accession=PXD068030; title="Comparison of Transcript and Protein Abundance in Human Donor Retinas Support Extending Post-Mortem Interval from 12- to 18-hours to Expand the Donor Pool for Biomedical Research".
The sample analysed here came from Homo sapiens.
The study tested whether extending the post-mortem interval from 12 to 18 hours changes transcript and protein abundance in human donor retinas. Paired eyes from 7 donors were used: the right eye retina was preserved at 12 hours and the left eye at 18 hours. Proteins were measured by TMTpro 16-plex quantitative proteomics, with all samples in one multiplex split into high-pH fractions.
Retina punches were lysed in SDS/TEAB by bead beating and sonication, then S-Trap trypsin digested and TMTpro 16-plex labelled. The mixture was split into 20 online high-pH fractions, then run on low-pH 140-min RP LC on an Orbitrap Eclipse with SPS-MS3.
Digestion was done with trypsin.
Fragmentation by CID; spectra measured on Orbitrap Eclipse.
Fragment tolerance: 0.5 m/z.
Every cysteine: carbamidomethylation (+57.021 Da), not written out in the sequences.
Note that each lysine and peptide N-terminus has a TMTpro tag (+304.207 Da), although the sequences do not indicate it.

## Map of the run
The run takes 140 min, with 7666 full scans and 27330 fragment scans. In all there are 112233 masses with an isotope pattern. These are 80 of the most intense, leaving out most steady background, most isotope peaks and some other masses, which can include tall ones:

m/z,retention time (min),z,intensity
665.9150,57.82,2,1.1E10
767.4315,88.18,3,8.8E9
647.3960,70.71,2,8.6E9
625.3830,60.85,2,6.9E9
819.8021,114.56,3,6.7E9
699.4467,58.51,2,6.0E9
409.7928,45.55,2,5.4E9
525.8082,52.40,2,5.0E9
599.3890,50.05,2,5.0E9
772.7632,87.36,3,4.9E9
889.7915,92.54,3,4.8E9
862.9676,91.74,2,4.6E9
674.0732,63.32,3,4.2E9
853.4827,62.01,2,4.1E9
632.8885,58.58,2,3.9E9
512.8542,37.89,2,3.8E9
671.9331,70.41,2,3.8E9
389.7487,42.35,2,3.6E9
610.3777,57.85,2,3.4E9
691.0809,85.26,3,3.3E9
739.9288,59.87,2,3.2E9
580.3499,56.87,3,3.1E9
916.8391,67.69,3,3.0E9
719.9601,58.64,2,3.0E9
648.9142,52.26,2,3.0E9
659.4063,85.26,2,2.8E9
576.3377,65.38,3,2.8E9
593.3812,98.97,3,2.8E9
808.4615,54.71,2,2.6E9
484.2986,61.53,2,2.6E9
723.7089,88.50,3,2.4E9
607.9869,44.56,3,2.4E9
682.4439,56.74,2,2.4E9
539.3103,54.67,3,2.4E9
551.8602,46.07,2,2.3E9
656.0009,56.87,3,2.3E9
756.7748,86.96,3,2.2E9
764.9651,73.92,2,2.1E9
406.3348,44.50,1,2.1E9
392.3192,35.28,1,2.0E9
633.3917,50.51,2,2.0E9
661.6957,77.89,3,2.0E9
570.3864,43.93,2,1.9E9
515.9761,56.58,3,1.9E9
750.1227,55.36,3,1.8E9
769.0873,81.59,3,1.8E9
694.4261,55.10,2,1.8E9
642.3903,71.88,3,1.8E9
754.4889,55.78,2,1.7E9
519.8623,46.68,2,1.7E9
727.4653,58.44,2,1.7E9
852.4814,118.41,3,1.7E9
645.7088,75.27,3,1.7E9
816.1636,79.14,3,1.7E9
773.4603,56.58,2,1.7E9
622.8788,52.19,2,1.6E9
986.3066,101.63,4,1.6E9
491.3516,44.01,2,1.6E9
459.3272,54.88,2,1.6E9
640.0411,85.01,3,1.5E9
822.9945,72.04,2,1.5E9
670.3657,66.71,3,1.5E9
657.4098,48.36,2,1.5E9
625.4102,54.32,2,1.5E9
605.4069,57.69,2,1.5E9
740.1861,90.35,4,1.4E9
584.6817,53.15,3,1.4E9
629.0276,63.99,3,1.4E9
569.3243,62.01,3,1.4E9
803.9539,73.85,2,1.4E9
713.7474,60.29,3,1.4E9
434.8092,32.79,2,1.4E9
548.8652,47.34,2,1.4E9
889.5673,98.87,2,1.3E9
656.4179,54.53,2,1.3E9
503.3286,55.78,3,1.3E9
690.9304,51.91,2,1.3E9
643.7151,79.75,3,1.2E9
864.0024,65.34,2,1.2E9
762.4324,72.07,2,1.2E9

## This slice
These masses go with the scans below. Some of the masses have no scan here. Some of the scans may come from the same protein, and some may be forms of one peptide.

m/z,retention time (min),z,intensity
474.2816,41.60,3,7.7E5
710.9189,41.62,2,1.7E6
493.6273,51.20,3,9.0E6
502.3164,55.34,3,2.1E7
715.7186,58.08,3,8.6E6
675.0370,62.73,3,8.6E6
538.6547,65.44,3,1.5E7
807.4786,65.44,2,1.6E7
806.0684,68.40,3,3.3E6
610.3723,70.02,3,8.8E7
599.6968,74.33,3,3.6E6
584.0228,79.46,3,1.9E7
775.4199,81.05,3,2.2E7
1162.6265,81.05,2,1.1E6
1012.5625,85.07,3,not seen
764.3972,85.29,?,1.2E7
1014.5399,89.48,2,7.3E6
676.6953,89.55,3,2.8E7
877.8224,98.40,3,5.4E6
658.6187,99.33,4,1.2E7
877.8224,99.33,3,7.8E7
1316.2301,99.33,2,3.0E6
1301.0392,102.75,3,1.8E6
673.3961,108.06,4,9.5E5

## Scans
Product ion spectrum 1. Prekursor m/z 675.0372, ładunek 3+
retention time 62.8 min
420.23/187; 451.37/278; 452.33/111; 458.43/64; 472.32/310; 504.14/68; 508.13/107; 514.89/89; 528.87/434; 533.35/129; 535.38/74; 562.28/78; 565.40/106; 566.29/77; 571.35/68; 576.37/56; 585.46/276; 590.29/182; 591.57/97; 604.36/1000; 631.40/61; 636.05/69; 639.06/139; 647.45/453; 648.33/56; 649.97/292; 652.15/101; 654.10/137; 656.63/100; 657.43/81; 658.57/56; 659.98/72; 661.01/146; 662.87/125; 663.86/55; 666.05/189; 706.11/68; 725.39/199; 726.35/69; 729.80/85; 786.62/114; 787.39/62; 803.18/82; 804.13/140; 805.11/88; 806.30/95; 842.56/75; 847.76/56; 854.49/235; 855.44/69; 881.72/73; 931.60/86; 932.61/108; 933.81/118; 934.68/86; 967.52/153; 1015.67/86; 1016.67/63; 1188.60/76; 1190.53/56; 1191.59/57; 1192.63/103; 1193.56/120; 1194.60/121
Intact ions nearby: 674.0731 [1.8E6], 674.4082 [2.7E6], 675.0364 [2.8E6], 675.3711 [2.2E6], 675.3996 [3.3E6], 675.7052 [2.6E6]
Best candidate: EVLCHLIECNK
Confidence in the match: confident
From: Metalloendopeptidase OMA1, mitochondrial (OMA1, Q96E52)
Annotation:
* 528.87 = b6^2+
* 472.32 = b5^2+
* 649.97 = b8^2+
* 451.37 = y1
* 585.46 = b7^2+
* 854.49 = y4
* 725.39 = y3
* 967.52 = y5
* 533.35 = b2
* 786.62 = y10-H2O^2+ or b10^2+
* 452.33 = y1 isotope
* 565.40 = y2
* 729.80 = b9^2+
* 726.35 = y3 isotope
* 855.44 = y4 isotope
* 576.37 = b7-H2O^2+

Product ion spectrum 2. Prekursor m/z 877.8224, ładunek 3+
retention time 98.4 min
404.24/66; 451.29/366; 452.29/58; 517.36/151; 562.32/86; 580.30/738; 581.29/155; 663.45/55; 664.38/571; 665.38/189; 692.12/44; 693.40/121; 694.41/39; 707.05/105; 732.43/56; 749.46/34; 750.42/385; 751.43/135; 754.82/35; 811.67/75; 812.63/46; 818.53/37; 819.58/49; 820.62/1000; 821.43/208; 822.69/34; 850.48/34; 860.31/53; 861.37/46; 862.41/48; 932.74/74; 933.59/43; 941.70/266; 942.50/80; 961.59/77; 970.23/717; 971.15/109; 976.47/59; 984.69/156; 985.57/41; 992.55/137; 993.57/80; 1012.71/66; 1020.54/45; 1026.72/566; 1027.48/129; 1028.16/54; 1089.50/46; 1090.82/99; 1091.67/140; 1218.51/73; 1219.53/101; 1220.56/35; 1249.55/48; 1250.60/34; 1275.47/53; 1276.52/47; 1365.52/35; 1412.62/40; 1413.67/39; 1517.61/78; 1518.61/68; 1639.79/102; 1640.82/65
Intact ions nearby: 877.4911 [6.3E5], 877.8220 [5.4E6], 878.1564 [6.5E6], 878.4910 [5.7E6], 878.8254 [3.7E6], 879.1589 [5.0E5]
Best candidate: VLFPGN[+0.9840]STQYNILEGLEK
Confidence in the match: fairly confident
Other possibilities: VLFPGNSTQ[+0.9840]YNILEGLEK - doubtful
From: Microtubule-associated protein 1B (MAP1B, P46821)
Annotation, assuming the first:
* 820.62 = b12^2+
* 580.30 = y2
* 970.23 = b15^2+
* 664.38 = b3
* 1026.72 = b16^2+
* 750.42 = y4
* 451.29 = y1
* 941.70 = b14^2+
* 665.38 = b3 isotope
* 984.69 = y15^2+
* 581.29 = y2 isotope
* 517.36 = b2
* 992.55 = y6
* 751.43 = y4 isotope
* 693.40 = y3
* 707.05 = b10^2+
* 1639.79 = b12
* 1219.53 = y8
* 1090.82 = b17^2+
* 562.32 = y2-H2O
* 993.57 = y6 isotope
* 404.24 = b1
* 1640.82 = b12 isotope
* 452.29 = y1 isotope
* 732.43 = y4-H2O
* 862.41 = y5-NH3
* 1249.55 = b9
* 1020.54 = b7
* 692.12 = y9^2+
* 1412.62 = b10
* 694.41 = y3 isotope
* 1413.67 = b10 isotope
* 818.53 = b5
* 1220.56 = y8 isotope
* 754.82 = b11-H2O^2+
* 1250.60 = b9 isotope

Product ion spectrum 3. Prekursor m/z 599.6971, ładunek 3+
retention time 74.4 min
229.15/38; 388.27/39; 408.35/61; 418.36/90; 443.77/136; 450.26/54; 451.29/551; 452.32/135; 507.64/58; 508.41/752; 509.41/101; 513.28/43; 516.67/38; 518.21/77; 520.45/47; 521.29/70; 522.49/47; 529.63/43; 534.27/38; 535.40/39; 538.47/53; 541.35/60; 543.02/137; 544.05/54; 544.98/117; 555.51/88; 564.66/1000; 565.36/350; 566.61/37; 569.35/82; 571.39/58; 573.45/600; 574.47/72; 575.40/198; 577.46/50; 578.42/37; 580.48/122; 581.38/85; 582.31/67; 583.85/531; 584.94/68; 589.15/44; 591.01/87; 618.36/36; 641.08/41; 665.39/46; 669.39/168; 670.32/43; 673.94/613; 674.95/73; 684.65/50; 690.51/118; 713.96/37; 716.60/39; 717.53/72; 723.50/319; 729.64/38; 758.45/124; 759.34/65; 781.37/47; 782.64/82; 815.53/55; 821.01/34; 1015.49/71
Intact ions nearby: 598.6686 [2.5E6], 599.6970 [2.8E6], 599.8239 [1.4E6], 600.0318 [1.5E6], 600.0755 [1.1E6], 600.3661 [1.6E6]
Best candidate: SLGPVGAELAFK
Confidence in the match: fairly confident
From: Serine/threonine-protein kinase MAK (MAK, P20794)
Annotation:
* 564.66 = b9^2+
* 508.41 = b8^2+
* 673.94 = b11^2+
* 451.29 = y1
* 669.39 = y3
* 443.77 = b7^2+
* 452.32 = y1 isotope
* 758.45 = b5
* 580.48 = y2-H2O
* 782.64 = y4
* 1015.49 = b8
* 759.34 = b5 isotope
* 408.35 = b6^2+
* 815.53 = b6
* 520.45 = y7^2+
* 670.32 = y3 isotope
* 534.27 = a3
* 618.36 = y9^2+

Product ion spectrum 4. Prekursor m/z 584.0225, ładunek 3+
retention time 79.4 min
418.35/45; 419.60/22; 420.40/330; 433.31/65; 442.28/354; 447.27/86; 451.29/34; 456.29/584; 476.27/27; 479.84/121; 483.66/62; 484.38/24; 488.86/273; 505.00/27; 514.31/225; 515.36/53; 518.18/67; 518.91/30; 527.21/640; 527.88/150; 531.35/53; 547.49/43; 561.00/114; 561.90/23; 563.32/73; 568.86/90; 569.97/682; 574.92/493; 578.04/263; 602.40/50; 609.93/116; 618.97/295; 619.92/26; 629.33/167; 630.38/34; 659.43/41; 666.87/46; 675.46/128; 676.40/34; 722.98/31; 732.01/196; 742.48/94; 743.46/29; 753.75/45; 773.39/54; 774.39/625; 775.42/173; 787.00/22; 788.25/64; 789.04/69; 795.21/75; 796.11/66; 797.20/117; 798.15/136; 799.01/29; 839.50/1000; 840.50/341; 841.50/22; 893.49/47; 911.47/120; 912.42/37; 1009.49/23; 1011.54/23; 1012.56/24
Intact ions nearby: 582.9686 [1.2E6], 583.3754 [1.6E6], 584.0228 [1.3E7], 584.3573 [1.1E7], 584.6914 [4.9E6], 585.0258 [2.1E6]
Best candidate: LLAGDHPIDLLLR
Confidence in the match: confident
From: SPARC-like protein 1 (SPARCL1, Q14515)
Annotation:
* 839.50 = y7
* 774.39 = b5
* 456.29 = b6^2+
* 574.92 = y10^2+
* 840.50 = y7 isotope
* 420.40 = y7^2+
* 618.97 = b9^2+
* 488.86 = y8^2+
* 578.04 = prec-H2O^3+
* 514.31 = y4
* 732.01 = b11^2+
* 775.42 = b5 isotope
* 629.33 = y5
* 675.46 = b10^2+
* 479.84 = y8-H2O^2+
* 911.47 = b6
* 609.93 = b9-H2O^2+
* 742.48 = y6
* 447.27 = b6-H2O^2+
* 531.35 = b2
* 515.36 = y4 isotope
* 602.40 = b3
* 893.49 = b6-H2O
* 418.35 = b1
* 659.43 = b4
* 912.42 = b6 isotope
* 630.38 = y5 isotope
* 743.46 = y6 isotope

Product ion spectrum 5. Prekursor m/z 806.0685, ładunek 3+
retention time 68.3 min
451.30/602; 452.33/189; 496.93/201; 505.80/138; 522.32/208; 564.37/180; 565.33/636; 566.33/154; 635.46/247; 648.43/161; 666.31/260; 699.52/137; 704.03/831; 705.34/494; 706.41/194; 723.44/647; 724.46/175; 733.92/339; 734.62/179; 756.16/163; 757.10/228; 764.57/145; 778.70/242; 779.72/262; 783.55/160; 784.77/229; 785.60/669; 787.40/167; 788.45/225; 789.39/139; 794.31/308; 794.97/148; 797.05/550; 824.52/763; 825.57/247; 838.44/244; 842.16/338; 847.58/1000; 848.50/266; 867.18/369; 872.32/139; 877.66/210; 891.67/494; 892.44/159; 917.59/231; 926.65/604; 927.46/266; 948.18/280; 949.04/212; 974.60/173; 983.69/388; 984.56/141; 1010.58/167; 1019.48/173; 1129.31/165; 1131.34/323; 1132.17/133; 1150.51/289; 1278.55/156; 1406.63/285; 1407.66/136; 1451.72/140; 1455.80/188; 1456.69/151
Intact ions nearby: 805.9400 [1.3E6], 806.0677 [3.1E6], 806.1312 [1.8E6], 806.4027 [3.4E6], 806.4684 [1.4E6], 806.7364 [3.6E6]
Best candidate: EM[+15.9949]QYFMQQWTGTNK
Confidence in the match: confident
From: Microtubule-associated protein 1B (MAP1B, P46821)
Annotation:
* 847.58 = b10^2+
* 704.03 = b8^2+
* 824.52 = y5
* 723.44 = y4
* 565.33 = y2
* 926.65 = b12^2+
* 451.30 = y1
* 797.05 = b9^2+
* 983.69 = b13^2+
* 1150.51 = b6
* 1406.63 = b8
* 666.31 = y3
* 825.57 = y5 isotope
* 838.44 = b10-H2O^2+
* 917.59 = b12-H2O^2+
* 452.33 = y1 isotope
* 724.46 = y4 isotope
* 1019.48 = b5
* 974.60 = b13-H2O^2+
* 1010.58 = y6
* 648.43 = y3-H2O
* 1278.55 = b7
* 566.33 = y2 isotope
* 872.32 = b4
* 505.80 = y6^2+
* 699.52 = y9^2+
* 1407.66 = b8 isotope

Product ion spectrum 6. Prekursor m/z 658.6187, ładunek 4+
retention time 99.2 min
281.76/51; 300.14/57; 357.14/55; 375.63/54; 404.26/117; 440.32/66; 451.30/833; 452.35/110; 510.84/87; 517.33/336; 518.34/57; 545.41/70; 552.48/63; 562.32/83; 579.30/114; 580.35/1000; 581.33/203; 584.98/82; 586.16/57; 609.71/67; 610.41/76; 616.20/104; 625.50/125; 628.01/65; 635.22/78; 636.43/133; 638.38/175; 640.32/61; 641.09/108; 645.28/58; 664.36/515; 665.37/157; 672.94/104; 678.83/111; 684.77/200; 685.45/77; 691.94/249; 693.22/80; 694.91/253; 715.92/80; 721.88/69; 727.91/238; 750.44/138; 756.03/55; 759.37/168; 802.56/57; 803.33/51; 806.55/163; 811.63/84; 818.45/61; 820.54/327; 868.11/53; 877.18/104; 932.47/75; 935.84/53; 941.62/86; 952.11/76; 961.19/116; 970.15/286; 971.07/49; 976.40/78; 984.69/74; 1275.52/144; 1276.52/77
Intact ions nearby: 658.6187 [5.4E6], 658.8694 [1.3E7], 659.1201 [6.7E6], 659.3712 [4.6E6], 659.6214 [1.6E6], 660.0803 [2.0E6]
The same neutral mass as scan 2, at another charge. Shared peaks include that scan's b12^2+, b14^2+, b15^2+, y1, y2, y4, y9^2+ and y15^2+.
Best candidate: VLFPGN[+0.9840]STQYNILEGLEK
Confidence in the match: fairly confident
Other possibilities: VLFPGNSTQ[+0.9840]YNILEGLEK - doubtful
From: Microtubule-associated protein 1B (MAP1B, P46821)
Annotation, assuming the first:
* 580.35 = y2
* 451.30 = y1
* 664.36 = b3
* 517.33 = b2
* 820.54 = b12^2+
* 970.15 = b15^2+
* 691.94 = y9^2+
* 581.33 = y2 isotope
* 806.55 = y11^2+
* 665.37 = b3 isotope
* 750.44 = y4
* 636.43 = a3
* 625.50 = b9^2+
* 404.26 = b1
* 961.19 = b15-H2O^2+
* 452.35 = y1 isotope
* 877.18 = b13^2+
* 510.84 = b7^2+
* 941.62 = b14^2+
* 811.63 = b12-H2O^2+
* 562.32 = y2-H2O
* 610.41 = y8^2+
* 932.47 = b14-H2O^2+
* 984.69 = y15^2+
* 440.32 = y5^2+
* 818.45 = b5
* 518.34 = b2 isotope
* 756.03 = y10^2+
* 375.63 = y4^2+
* 868.11 = b13-H2O^2+

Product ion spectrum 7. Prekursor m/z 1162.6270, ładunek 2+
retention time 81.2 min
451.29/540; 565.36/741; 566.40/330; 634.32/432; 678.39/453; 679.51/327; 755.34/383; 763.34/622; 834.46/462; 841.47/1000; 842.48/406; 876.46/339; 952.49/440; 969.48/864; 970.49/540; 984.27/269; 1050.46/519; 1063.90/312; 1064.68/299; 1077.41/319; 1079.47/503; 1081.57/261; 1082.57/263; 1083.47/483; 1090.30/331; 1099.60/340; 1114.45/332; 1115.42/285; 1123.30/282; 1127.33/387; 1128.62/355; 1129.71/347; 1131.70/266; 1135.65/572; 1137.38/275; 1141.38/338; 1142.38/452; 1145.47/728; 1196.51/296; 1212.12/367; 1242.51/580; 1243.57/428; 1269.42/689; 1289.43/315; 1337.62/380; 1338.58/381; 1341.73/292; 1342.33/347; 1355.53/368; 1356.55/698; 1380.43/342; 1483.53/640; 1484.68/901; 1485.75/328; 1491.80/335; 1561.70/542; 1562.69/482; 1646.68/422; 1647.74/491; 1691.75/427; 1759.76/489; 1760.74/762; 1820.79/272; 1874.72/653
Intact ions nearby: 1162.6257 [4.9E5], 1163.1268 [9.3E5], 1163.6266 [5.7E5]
Best candidate: SIEEACFTLQYLNK
Confidence in the match: confident
From: Microtubule-associated protein 1B (MAP1B, P46821)
Annotation:
* 841.47 = y4
* 969.48 = y5
* 565.36 = y2
* 763.34 = b4
* 1242.51 = b8
* 1561.70 = y10
* 451.29 = y1
* 970.49 = y5 isotope
* 1647.74 = b11 isotope
* 1759.76 = b12
* 1562.69 = y10 isotope
* 834.46 = b5
* 678.39 = y3
* 634.32 = b3
* 1243.57 = b8 isotope
* 1646.68 = b11
* 842.48 = y4 isotope
* 1338.58 = b9-H2O isotope
* 1337.62 = b9-H2O
* 1355.53 = b9
* 1141.38 = b7
* 566.40 = y2 isotope
* 1082.57 = y6

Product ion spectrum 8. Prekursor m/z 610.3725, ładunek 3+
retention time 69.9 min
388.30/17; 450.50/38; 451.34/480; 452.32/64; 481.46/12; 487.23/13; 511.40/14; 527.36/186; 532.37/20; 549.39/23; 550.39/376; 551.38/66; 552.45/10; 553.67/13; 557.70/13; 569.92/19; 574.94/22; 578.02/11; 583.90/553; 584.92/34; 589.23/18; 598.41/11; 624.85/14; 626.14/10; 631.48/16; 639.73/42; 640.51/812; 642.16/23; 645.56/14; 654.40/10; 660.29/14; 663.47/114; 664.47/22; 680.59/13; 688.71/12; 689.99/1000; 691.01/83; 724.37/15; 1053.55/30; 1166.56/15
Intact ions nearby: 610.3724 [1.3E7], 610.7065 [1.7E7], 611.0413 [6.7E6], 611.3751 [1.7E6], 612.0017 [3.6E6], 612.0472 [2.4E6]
Best candidate: TGYLEQGLLVK
Confidence in the match: confident
From: Cyclic nucleotide-gated channel alpha-1 (CNGA1, P29973)
Annotation:
* 689.99 = b10^2+
* 640.51 = b9^2+
* 583.90 = b8^2+
* 451.34 = y1
* 550.39 = y2
* 527.36 = b7^2+
* 663.47 = y3
* 551.38 = y2 isotope
* 452.32 = y1 isotope
* 1053.55 = b7
* 664.47 = y3 isotope
* 574.94 = b8-H2O^2+

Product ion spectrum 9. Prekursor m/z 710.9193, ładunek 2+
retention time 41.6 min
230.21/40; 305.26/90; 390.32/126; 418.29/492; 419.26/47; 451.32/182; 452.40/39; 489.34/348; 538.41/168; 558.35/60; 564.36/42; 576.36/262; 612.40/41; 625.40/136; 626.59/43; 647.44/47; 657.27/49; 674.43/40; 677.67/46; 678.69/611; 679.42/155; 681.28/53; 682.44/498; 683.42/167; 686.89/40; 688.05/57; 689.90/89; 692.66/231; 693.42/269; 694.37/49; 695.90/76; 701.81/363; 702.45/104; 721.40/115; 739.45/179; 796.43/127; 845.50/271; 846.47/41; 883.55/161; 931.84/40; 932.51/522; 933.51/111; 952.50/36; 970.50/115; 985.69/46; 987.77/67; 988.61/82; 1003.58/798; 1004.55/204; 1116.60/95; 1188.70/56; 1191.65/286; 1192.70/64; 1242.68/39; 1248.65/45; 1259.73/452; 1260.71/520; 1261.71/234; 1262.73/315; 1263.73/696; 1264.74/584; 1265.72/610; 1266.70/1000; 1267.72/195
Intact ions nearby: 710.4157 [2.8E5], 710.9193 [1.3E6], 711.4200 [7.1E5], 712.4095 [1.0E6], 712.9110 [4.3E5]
Best candidate: LASYGSSK
Confidence in the match: confident
From: 17-beta-hydroxysteroid dehydrogenase type 2 (HSD17B2, P37059)
Annotation:
* 1003.58 = y7
* 932.51 = y6
* 682.44 = y4
* 418.29 = b1
* 701.81 = prec-H2O^2+
* 489.34 = b2
* 845.50 = y5
* 576.36 = b3
* 1004.55 = y7 isotope
* 451.32 = y1
* 739.45 = b4
* 538.41 = y2
* 683.42 = y4 isotope
* 883.55 = b6
* 625.40 = y3
* 796.43 = b5
* 390.32 = a1
* 721.40 = b4-H2O
* 970.50 = b7
* 933.51 = y6 isotope
* 558.35 = b3-H2O
* 419.26 = b1 isotope
* 626.59 = y3 isotope
* 846.47 = y5 isotope
* 452.40 = y1 isotope
* 952.50 = b7-H2O

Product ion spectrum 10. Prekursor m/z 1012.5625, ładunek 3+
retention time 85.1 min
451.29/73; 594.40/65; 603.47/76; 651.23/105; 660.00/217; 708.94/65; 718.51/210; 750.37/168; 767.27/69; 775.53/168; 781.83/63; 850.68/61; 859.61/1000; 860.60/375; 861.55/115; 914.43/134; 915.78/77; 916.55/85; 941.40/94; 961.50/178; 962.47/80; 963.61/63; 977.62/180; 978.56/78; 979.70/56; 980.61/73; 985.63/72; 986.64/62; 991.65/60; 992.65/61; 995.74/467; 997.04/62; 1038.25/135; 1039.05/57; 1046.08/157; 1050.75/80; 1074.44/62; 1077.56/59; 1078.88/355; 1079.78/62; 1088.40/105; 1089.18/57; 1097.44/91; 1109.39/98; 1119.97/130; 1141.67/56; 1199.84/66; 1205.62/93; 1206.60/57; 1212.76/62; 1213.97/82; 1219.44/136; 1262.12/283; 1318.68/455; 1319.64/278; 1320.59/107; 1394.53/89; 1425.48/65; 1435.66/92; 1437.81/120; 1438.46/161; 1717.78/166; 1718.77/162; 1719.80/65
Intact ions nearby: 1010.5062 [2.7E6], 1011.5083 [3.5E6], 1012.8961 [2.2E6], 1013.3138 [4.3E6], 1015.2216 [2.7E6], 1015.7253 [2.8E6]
Best candidate: AVASLNTPFIPANPNM[+15.9949]SPLESIK
Confidence in the match: fairly confident
From: Bifunctional epoxide hydrolase 2 (EPHX2, P34913)
Annotation:
* 859.61 = y13^2+
* 1318.68 = b10
* 1319.64 = b10 isotope
* 660.00 = b10^2+
* 718.51 = y10^2+ or a5
* 961.50 = b7
* 775.53 = y11^2+
* 1717.78 = y13
* 1718.77 = y13 isotope
* 1038.25 = y16^2+
* 651.23 = y3
* 1088.40 = y17^2+
* 1205.62 = b9
* 1435.66 = y10
* 962.47 = b7 isotope
* 915.78 = y14^2+
* 451.29 = y1
* 1077.56 = y7

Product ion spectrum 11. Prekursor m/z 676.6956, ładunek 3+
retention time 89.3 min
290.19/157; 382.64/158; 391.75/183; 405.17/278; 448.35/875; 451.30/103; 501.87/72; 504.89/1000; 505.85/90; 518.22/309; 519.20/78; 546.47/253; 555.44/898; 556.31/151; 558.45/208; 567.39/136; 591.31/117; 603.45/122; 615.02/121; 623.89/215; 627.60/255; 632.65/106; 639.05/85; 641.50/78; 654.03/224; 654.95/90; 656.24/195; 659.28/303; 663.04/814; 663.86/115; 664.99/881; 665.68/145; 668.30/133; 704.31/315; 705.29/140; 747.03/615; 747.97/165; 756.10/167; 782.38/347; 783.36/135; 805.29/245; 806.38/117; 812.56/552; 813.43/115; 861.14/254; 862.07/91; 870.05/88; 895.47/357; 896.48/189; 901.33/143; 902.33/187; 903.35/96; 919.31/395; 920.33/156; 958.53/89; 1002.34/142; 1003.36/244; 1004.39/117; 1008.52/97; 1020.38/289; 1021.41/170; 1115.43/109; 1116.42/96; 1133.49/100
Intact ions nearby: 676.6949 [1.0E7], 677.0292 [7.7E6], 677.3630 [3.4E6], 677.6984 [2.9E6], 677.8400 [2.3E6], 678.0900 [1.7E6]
Best candidate: GFTTAILTNTWLDDR
Confidence in the match: confident
From: Bifunctional epoxide hydrolase 2 (EPHX2, P34913)
Annotation:
* 504.89 = b7^2+
* 555.44 = b8^2+
* 448.35 = b6^2+
* 663.04 = b10^2+
* 747.03 = b11-H2O^2+
* 812.56 = b12^2+
* 919.31 = y7
* 895.47 = b6
* 782.38 = b5
* 704.31 = y5
* 518.22 = y4
* 659.28 = y11^2+
* 1020.38 = y8
* 405.17 = y3
* 861.14 = b13-H2O^2+
* 546.47 = b8-H2O^2+
* 805.29 = y6
* 1003.36 = y8-NH3
* 654.03 = b10-H2O^2+
* 623.89 = y10^2+
* 896.48 = b6 isotope
* 902.33 = y7-NH3
* 1021.41 = y8 isotope
* 756.10 = b11^2+
* 290.19 = y2
* 920.33 = y7 isotope
* 705.29 = y5 isotope
* 567.39 = y9^2+
* 783.36 = b5 isotope
* 603.45 = b9-H2O^2+
* 806.38 = y6 isotope
* 1004.39 = y8-NH3 isotope
* 1133.49 = y9
* 1008.52 = b7
* 903.35 = y7-NH3 isotope
* 870.05 = b13^2+
* 519.20 = y4 isotope
* 501.87 = y8-H2O^2+

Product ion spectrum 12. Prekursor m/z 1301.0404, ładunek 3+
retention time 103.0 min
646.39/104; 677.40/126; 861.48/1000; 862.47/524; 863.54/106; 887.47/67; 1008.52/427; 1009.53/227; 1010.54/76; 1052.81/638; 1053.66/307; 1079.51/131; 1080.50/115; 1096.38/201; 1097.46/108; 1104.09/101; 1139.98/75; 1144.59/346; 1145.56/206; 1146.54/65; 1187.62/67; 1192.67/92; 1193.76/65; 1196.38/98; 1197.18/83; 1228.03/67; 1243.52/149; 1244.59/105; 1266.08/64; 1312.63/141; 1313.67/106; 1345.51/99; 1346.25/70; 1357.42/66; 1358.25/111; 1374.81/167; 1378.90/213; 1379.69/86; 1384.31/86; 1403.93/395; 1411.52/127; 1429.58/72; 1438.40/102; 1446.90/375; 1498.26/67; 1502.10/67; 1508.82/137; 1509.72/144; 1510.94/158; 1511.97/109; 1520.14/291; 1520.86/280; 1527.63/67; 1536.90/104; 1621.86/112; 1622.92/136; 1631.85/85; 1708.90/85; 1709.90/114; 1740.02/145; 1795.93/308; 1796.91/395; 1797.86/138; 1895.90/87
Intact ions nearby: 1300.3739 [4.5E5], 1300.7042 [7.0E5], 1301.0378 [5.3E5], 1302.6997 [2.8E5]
Best candidate: ILDPNTGEPAPVLSSPPPADVSTFLAFPSPEK picked at isotope +2
Confidence in the match: leaning
Other possibilities: ILDPN[+0.9840]TGEPAPVLSSPPPADVSTFLAFPSPEK picked at isotope +1 - doubtful
From: Ran GTPase-activating protein 1 (RANGAP1, P46060)
Annotation, assuming the first:
* 861.48 = y5
* 1052.81 = y17^2+
* 862.47 = y5 isotope
* 1008.52 = y6
* 1796.91 = b15 isotope
* 1144.59 = b8
* 1795.93 = b15
* 1520.14 = b27^2+
* 1009.53 = y6 isotope
* 1145.56 = b8 isotope
* 1096.38 = y18^2+
* 1510.94 = b27-H2O^2+
* 1509.72 = y11-H2O
* 1312.63 = b10
* 1508.82 = b12
* 1622.92 = b13 isotope
* 1079.51 = y7 or b19^2+
* 677.40 = y3
* 1621.86 = b13
* 1313.67 = b10 isotope
* 646.39 = b3
* 1196.38 = y20^2+
* 1192.67 = y8
* 1708.90 = b14
* 1139.98 = y19^2+
* 1193.76 = y8 isotope

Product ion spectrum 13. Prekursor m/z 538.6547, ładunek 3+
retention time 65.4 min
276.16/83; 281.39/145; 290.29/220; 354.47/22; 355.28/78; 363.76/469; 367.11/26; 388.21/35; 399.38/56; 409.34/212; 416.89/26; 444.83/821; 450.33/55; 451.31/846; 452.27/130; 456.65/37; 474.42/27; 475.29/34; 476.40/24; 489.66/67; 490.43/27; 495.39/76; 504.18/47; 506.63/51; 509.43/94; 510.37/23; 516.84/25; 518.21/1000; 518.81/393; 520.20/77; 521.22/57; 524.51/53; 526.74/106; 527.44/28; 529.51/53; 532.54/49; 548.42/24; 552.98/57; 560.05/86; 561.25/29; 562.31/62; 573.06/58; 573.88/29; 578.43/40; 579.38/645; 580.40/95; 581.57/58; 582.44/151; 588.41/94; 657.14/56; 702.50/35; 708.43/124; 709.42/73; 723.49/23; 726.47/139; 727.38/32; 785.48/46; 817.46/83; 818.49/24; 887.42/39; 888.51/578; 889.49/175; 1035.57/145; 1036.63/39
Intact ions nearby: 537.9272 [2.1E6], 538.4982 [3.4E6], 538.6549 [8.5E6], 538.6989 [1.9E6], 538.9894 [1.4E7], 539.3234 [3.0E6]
Best candidate: GLLNDAFQK
Confidence in the match: confident
From: Bifunctional epoxide hydrolase 2 (EPHX2, P34913)
Annotation:
* 518.21 = b7^2+
* 451.31 = y1
* 444.83 = b6^2+
* 579.38 = y2
* 888.51 = b6
* 363.76 = y3^2+
* 290.29 = y2^2+
* 409.34 = b5^2+
* 889.49 = b6 isotope
* 582.44 = b8^2+
* 1035.57 = b7
* 726.47 = y3
* 452.27 = y1 isotope
* 708.43 = y3-H2O
* 580.40 = y2 isotope
* 588.41 = b3
* 509.43 = b7-H2O^2+
* 817.46 = b5
* 399.38 = y4^2+
* 1036.63 = b7 isotope
* 702.50 = b4
* 475.29 = b2
* 727.38 = y3 isotope
* 818.49 = b5 isotope

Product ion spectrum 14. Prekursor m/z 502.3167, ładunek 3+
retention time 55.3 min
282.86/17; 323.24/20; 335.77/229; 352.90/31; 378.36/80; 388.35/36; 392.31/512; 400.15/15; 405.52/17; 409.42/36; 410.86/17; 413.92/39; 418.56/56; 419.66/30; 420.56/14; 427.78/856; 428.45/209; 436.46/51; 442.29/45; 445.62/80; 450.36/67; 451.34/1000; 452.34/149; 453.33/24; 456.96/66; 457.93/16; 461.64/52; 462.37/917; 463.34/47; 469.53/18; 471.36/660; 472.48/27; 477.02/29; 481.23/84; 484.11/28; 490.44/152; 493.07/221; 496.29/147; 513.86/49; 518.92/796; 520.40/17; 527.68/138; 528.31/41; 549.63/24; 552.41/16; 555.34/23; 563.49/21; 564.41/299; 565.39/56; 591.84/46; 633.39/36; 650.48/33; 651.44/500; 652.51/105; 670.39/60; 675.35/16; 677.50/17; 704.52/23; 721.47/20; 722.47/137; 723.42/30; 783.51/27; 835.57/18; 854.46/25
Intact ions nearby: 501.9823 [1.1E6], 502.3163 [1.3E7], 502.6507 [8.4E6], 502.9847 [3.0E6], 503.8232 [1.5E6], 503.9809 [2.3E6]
Best candidate: HLDLASLK
Confidence in the match: confident
From: Retinol dehydrogenase 13 (RDH13, Q8NBN7)
Annotation:
* 451.34 = y1
* 462.37 = b6-H2O^2+
* 427.78 = b5^2+
* 518.92 = b7-H2O^2+
* 471.36 = b6^2+
* 392.31 = b4^2+
* 651.44 = y3
* 564.41 = y2
* 335.77 = b3^2+
* 452.34 = y1 isotope
* 496.29 = prec-H2O^3+
* 527.68 = b7^2+
* 722.47 = y4
* 652.51 = y3 isotope
* 670.39 = b3
* 565.39 = y2 isotope
* 442.29 = b1
* 633.39 = y3-H2O
* 723.42 = y4 isotope
* 783.51 = b4
* 854.46 = b5
* 555.34 = b2
* 835.57 = y5

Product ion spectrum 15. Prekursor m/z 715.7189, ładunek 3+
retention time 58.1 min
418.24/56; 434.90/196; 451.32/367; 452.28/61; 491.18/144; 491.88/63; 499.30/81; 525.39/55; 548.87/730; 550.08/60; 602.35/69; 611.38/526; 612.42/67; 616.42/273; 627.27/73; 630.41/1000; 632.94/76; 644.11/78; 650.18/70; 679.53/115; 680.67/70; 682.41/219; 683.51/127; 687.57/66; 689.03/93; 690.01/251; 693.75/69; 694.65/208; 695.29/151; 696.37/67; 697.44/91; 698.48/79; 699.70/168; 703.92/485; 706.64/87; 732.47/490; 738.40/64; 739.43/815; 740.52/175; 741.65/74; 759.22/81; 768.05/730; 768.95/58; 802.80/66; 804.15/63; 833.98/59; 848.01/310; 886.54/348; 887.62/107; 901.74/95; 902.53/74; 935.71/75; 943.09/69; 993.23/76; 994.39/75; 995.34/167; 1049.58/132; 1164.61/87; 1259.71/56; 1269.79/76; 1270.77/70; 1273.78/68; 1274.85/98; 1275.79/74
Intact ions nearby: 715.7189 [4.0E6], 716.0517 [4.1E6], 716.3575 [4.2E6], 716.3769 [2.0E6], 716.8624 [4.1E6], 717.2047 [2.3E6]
Best candidate: GHQLQLDYFGACK
Confidence in the match: confident
From: SPARC-like protein 1 (SPARCL1, Q14515)
Annotation:
* 630.41 = b8^2+
* 739.43 = y4
* 548.87 = b7^2+
* 768.05 = b11^2+
* 611.38 = y2
* 732.47 = b10^2+
* 451.32 = y1
* 886.54 = y5
* 848.01 = b12^2+
* 682.41 = y3
* 434.90 = b5^2+
* 491.18 = b6^2+
* 1049.58 = y6
* 683.51 = y3 isotope
* 887.62 = y5 isotope
* 1164.61 = y7
* 499.30 = b2
* 627.27 = b3
* 612.42 = y2 isotope
* 452.28 = y1 isotope
* 1259.71 = b8
* 525.39 = y6^2+

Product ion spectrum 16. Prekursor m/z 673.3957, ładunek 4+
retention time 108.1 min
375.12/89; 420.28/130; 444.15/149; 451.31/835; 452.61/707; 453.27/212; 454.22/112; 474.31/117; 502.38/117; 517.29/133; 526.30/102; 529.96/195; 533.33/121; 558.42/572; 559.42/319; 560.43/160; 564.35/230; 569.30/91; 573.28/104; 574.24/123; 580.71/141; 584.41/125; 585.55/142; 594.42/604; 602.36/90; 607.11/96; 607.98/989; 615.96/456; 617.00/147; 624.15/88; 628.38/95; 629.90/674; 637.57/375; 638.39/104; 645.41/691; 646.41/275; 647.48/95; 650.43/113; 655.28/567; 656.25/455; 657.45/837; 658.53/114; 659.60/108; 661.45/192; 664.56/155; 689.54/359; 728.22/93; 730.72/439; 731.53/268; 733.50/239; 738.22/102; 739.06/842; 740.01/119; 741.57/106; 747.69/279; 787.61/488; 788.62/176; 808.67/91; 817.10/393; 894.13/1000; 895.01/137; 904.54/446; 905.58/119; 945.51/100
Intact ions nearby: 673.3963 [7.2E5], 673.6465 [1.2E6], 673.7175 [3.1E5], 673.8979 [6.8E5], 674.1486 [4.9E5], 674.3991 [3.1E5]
Best candidate: N[+0.9840]LISPDLGVVFLNVPENLK
Confidence in the match: confident
From: Microtubule-associated protein 1B (MAP1B, P46821)
Annotation:
* 894.13 = b14^2+
* 607.98 = b9^2+
* 739.06 = y10^2+
* 657.45 = b10^2+
* 451.31 = y1
* 787.61 = b12^2+
* 615.96 = y8^2+
* 904.54 = y5
* 817.10 = y12^2+
* 689.54 = y9^2+
* 733.50 = b4
* 564.35 = y2
* 661.45 = y3-NH3
* 420.28 = b1
* 533.33 = b2
* 905.58 = y5 isotope
* 945.51 = b6
* 628.38 = b3-H2O

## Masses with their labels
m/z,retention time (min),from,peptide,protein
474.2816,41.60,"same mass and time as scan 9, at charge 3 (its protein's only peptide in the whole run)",LASYGSSK,HSD17B2 (rests on one peptide)
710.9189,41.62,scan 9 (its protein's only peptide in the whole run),LASYGSSK,HSD17B2 (rests on one peptide)
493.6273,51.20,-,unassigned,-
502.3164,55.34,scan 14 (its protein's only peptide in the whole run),HLDLASLK,RDH13 (rests on one peptide)
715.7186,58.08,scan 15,GHQLQLDYFGACK,SPARCL1
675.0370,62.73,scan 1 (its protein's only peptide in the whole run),EVLCHLIECNK,OMA1 (rests on one peptide)
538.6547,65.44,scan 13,GLLNDAFQK,EPHX2
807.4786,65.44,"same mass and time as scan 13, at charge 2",GLLNDAFQK,EPHX2
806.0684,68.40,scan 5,EM[+15.9949]QYFMQQWTGTNK,MAP1B
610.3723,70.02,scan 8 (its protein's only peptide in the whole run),TGYLEQGLLVK,CNGA1 (rests on one peptide)
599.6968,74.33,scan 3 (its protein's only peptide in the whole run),SLGPVGAELAFK,MAK (rests on one peptide)
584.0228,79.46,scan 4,LLAGDHPIDLLLR,SPARCL1
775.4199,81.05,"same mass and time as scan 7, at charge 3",SIEEACFTLQYLNK,MAP1B
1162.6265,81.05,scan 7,SIEEACFTLQYLNK,MAP1B
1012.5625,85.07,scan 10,AVASLNTPFIPANPNM[+15.9949]SPLESIK,EPHX2
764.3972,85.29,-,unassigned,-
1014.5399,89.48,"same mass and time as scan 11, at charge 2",GFTTAILTNTWLDDR,EPHX2
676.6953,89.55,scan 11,GFTTAILTNTWLDDR,EPHX2
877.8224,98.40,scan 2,VLFPGN[+0.9840]STQYNILEGLEK (site uncertain),MAP1B
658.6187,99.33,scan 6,VLFPGN[+0.9840]STQYNILEGLEK (site uncertain),MAP1B
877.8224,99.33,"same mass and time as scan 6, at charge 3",VLFPGN[+0.9840]STQYNILEGLEK (site uncertain),MAP1B
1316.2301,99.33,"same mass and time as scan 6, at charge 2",VLFPGN[+0.9840]STQYNILEGLEK (site uncertain),MAP1B
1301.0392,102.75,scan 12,ILDPNTGEPAPVLSSPPPADVSTFLAFPSPEK picked at isotope +2 (uncertain),RANGAP1
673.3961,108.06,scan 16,N[+0.9840]LISPDLGVVFLNVPENLK,MAP1B

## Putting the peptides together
- Scans 2, 5, 6, 7 and 16: 4 peptides of Microtubule-associated protein 1B (MAP1B, P46821). These scans cover residues 348-366, 377-390, 433-446 and 487-504 of its 2468 residues.
- Scans 4 and 15: 2 peptides of SPARC-like protein 1 (SPARCL1, Q14515). These scans cover residues 498-510 and 567-579 of its 664 residues.
- Scans 10, 11 and 13: 3 peptides of Bifunctional epoxide hydrolase 2 (EPHX2, P34913). These scans cover residues 35-43, 116-130 and 354-376 of its 555 residues.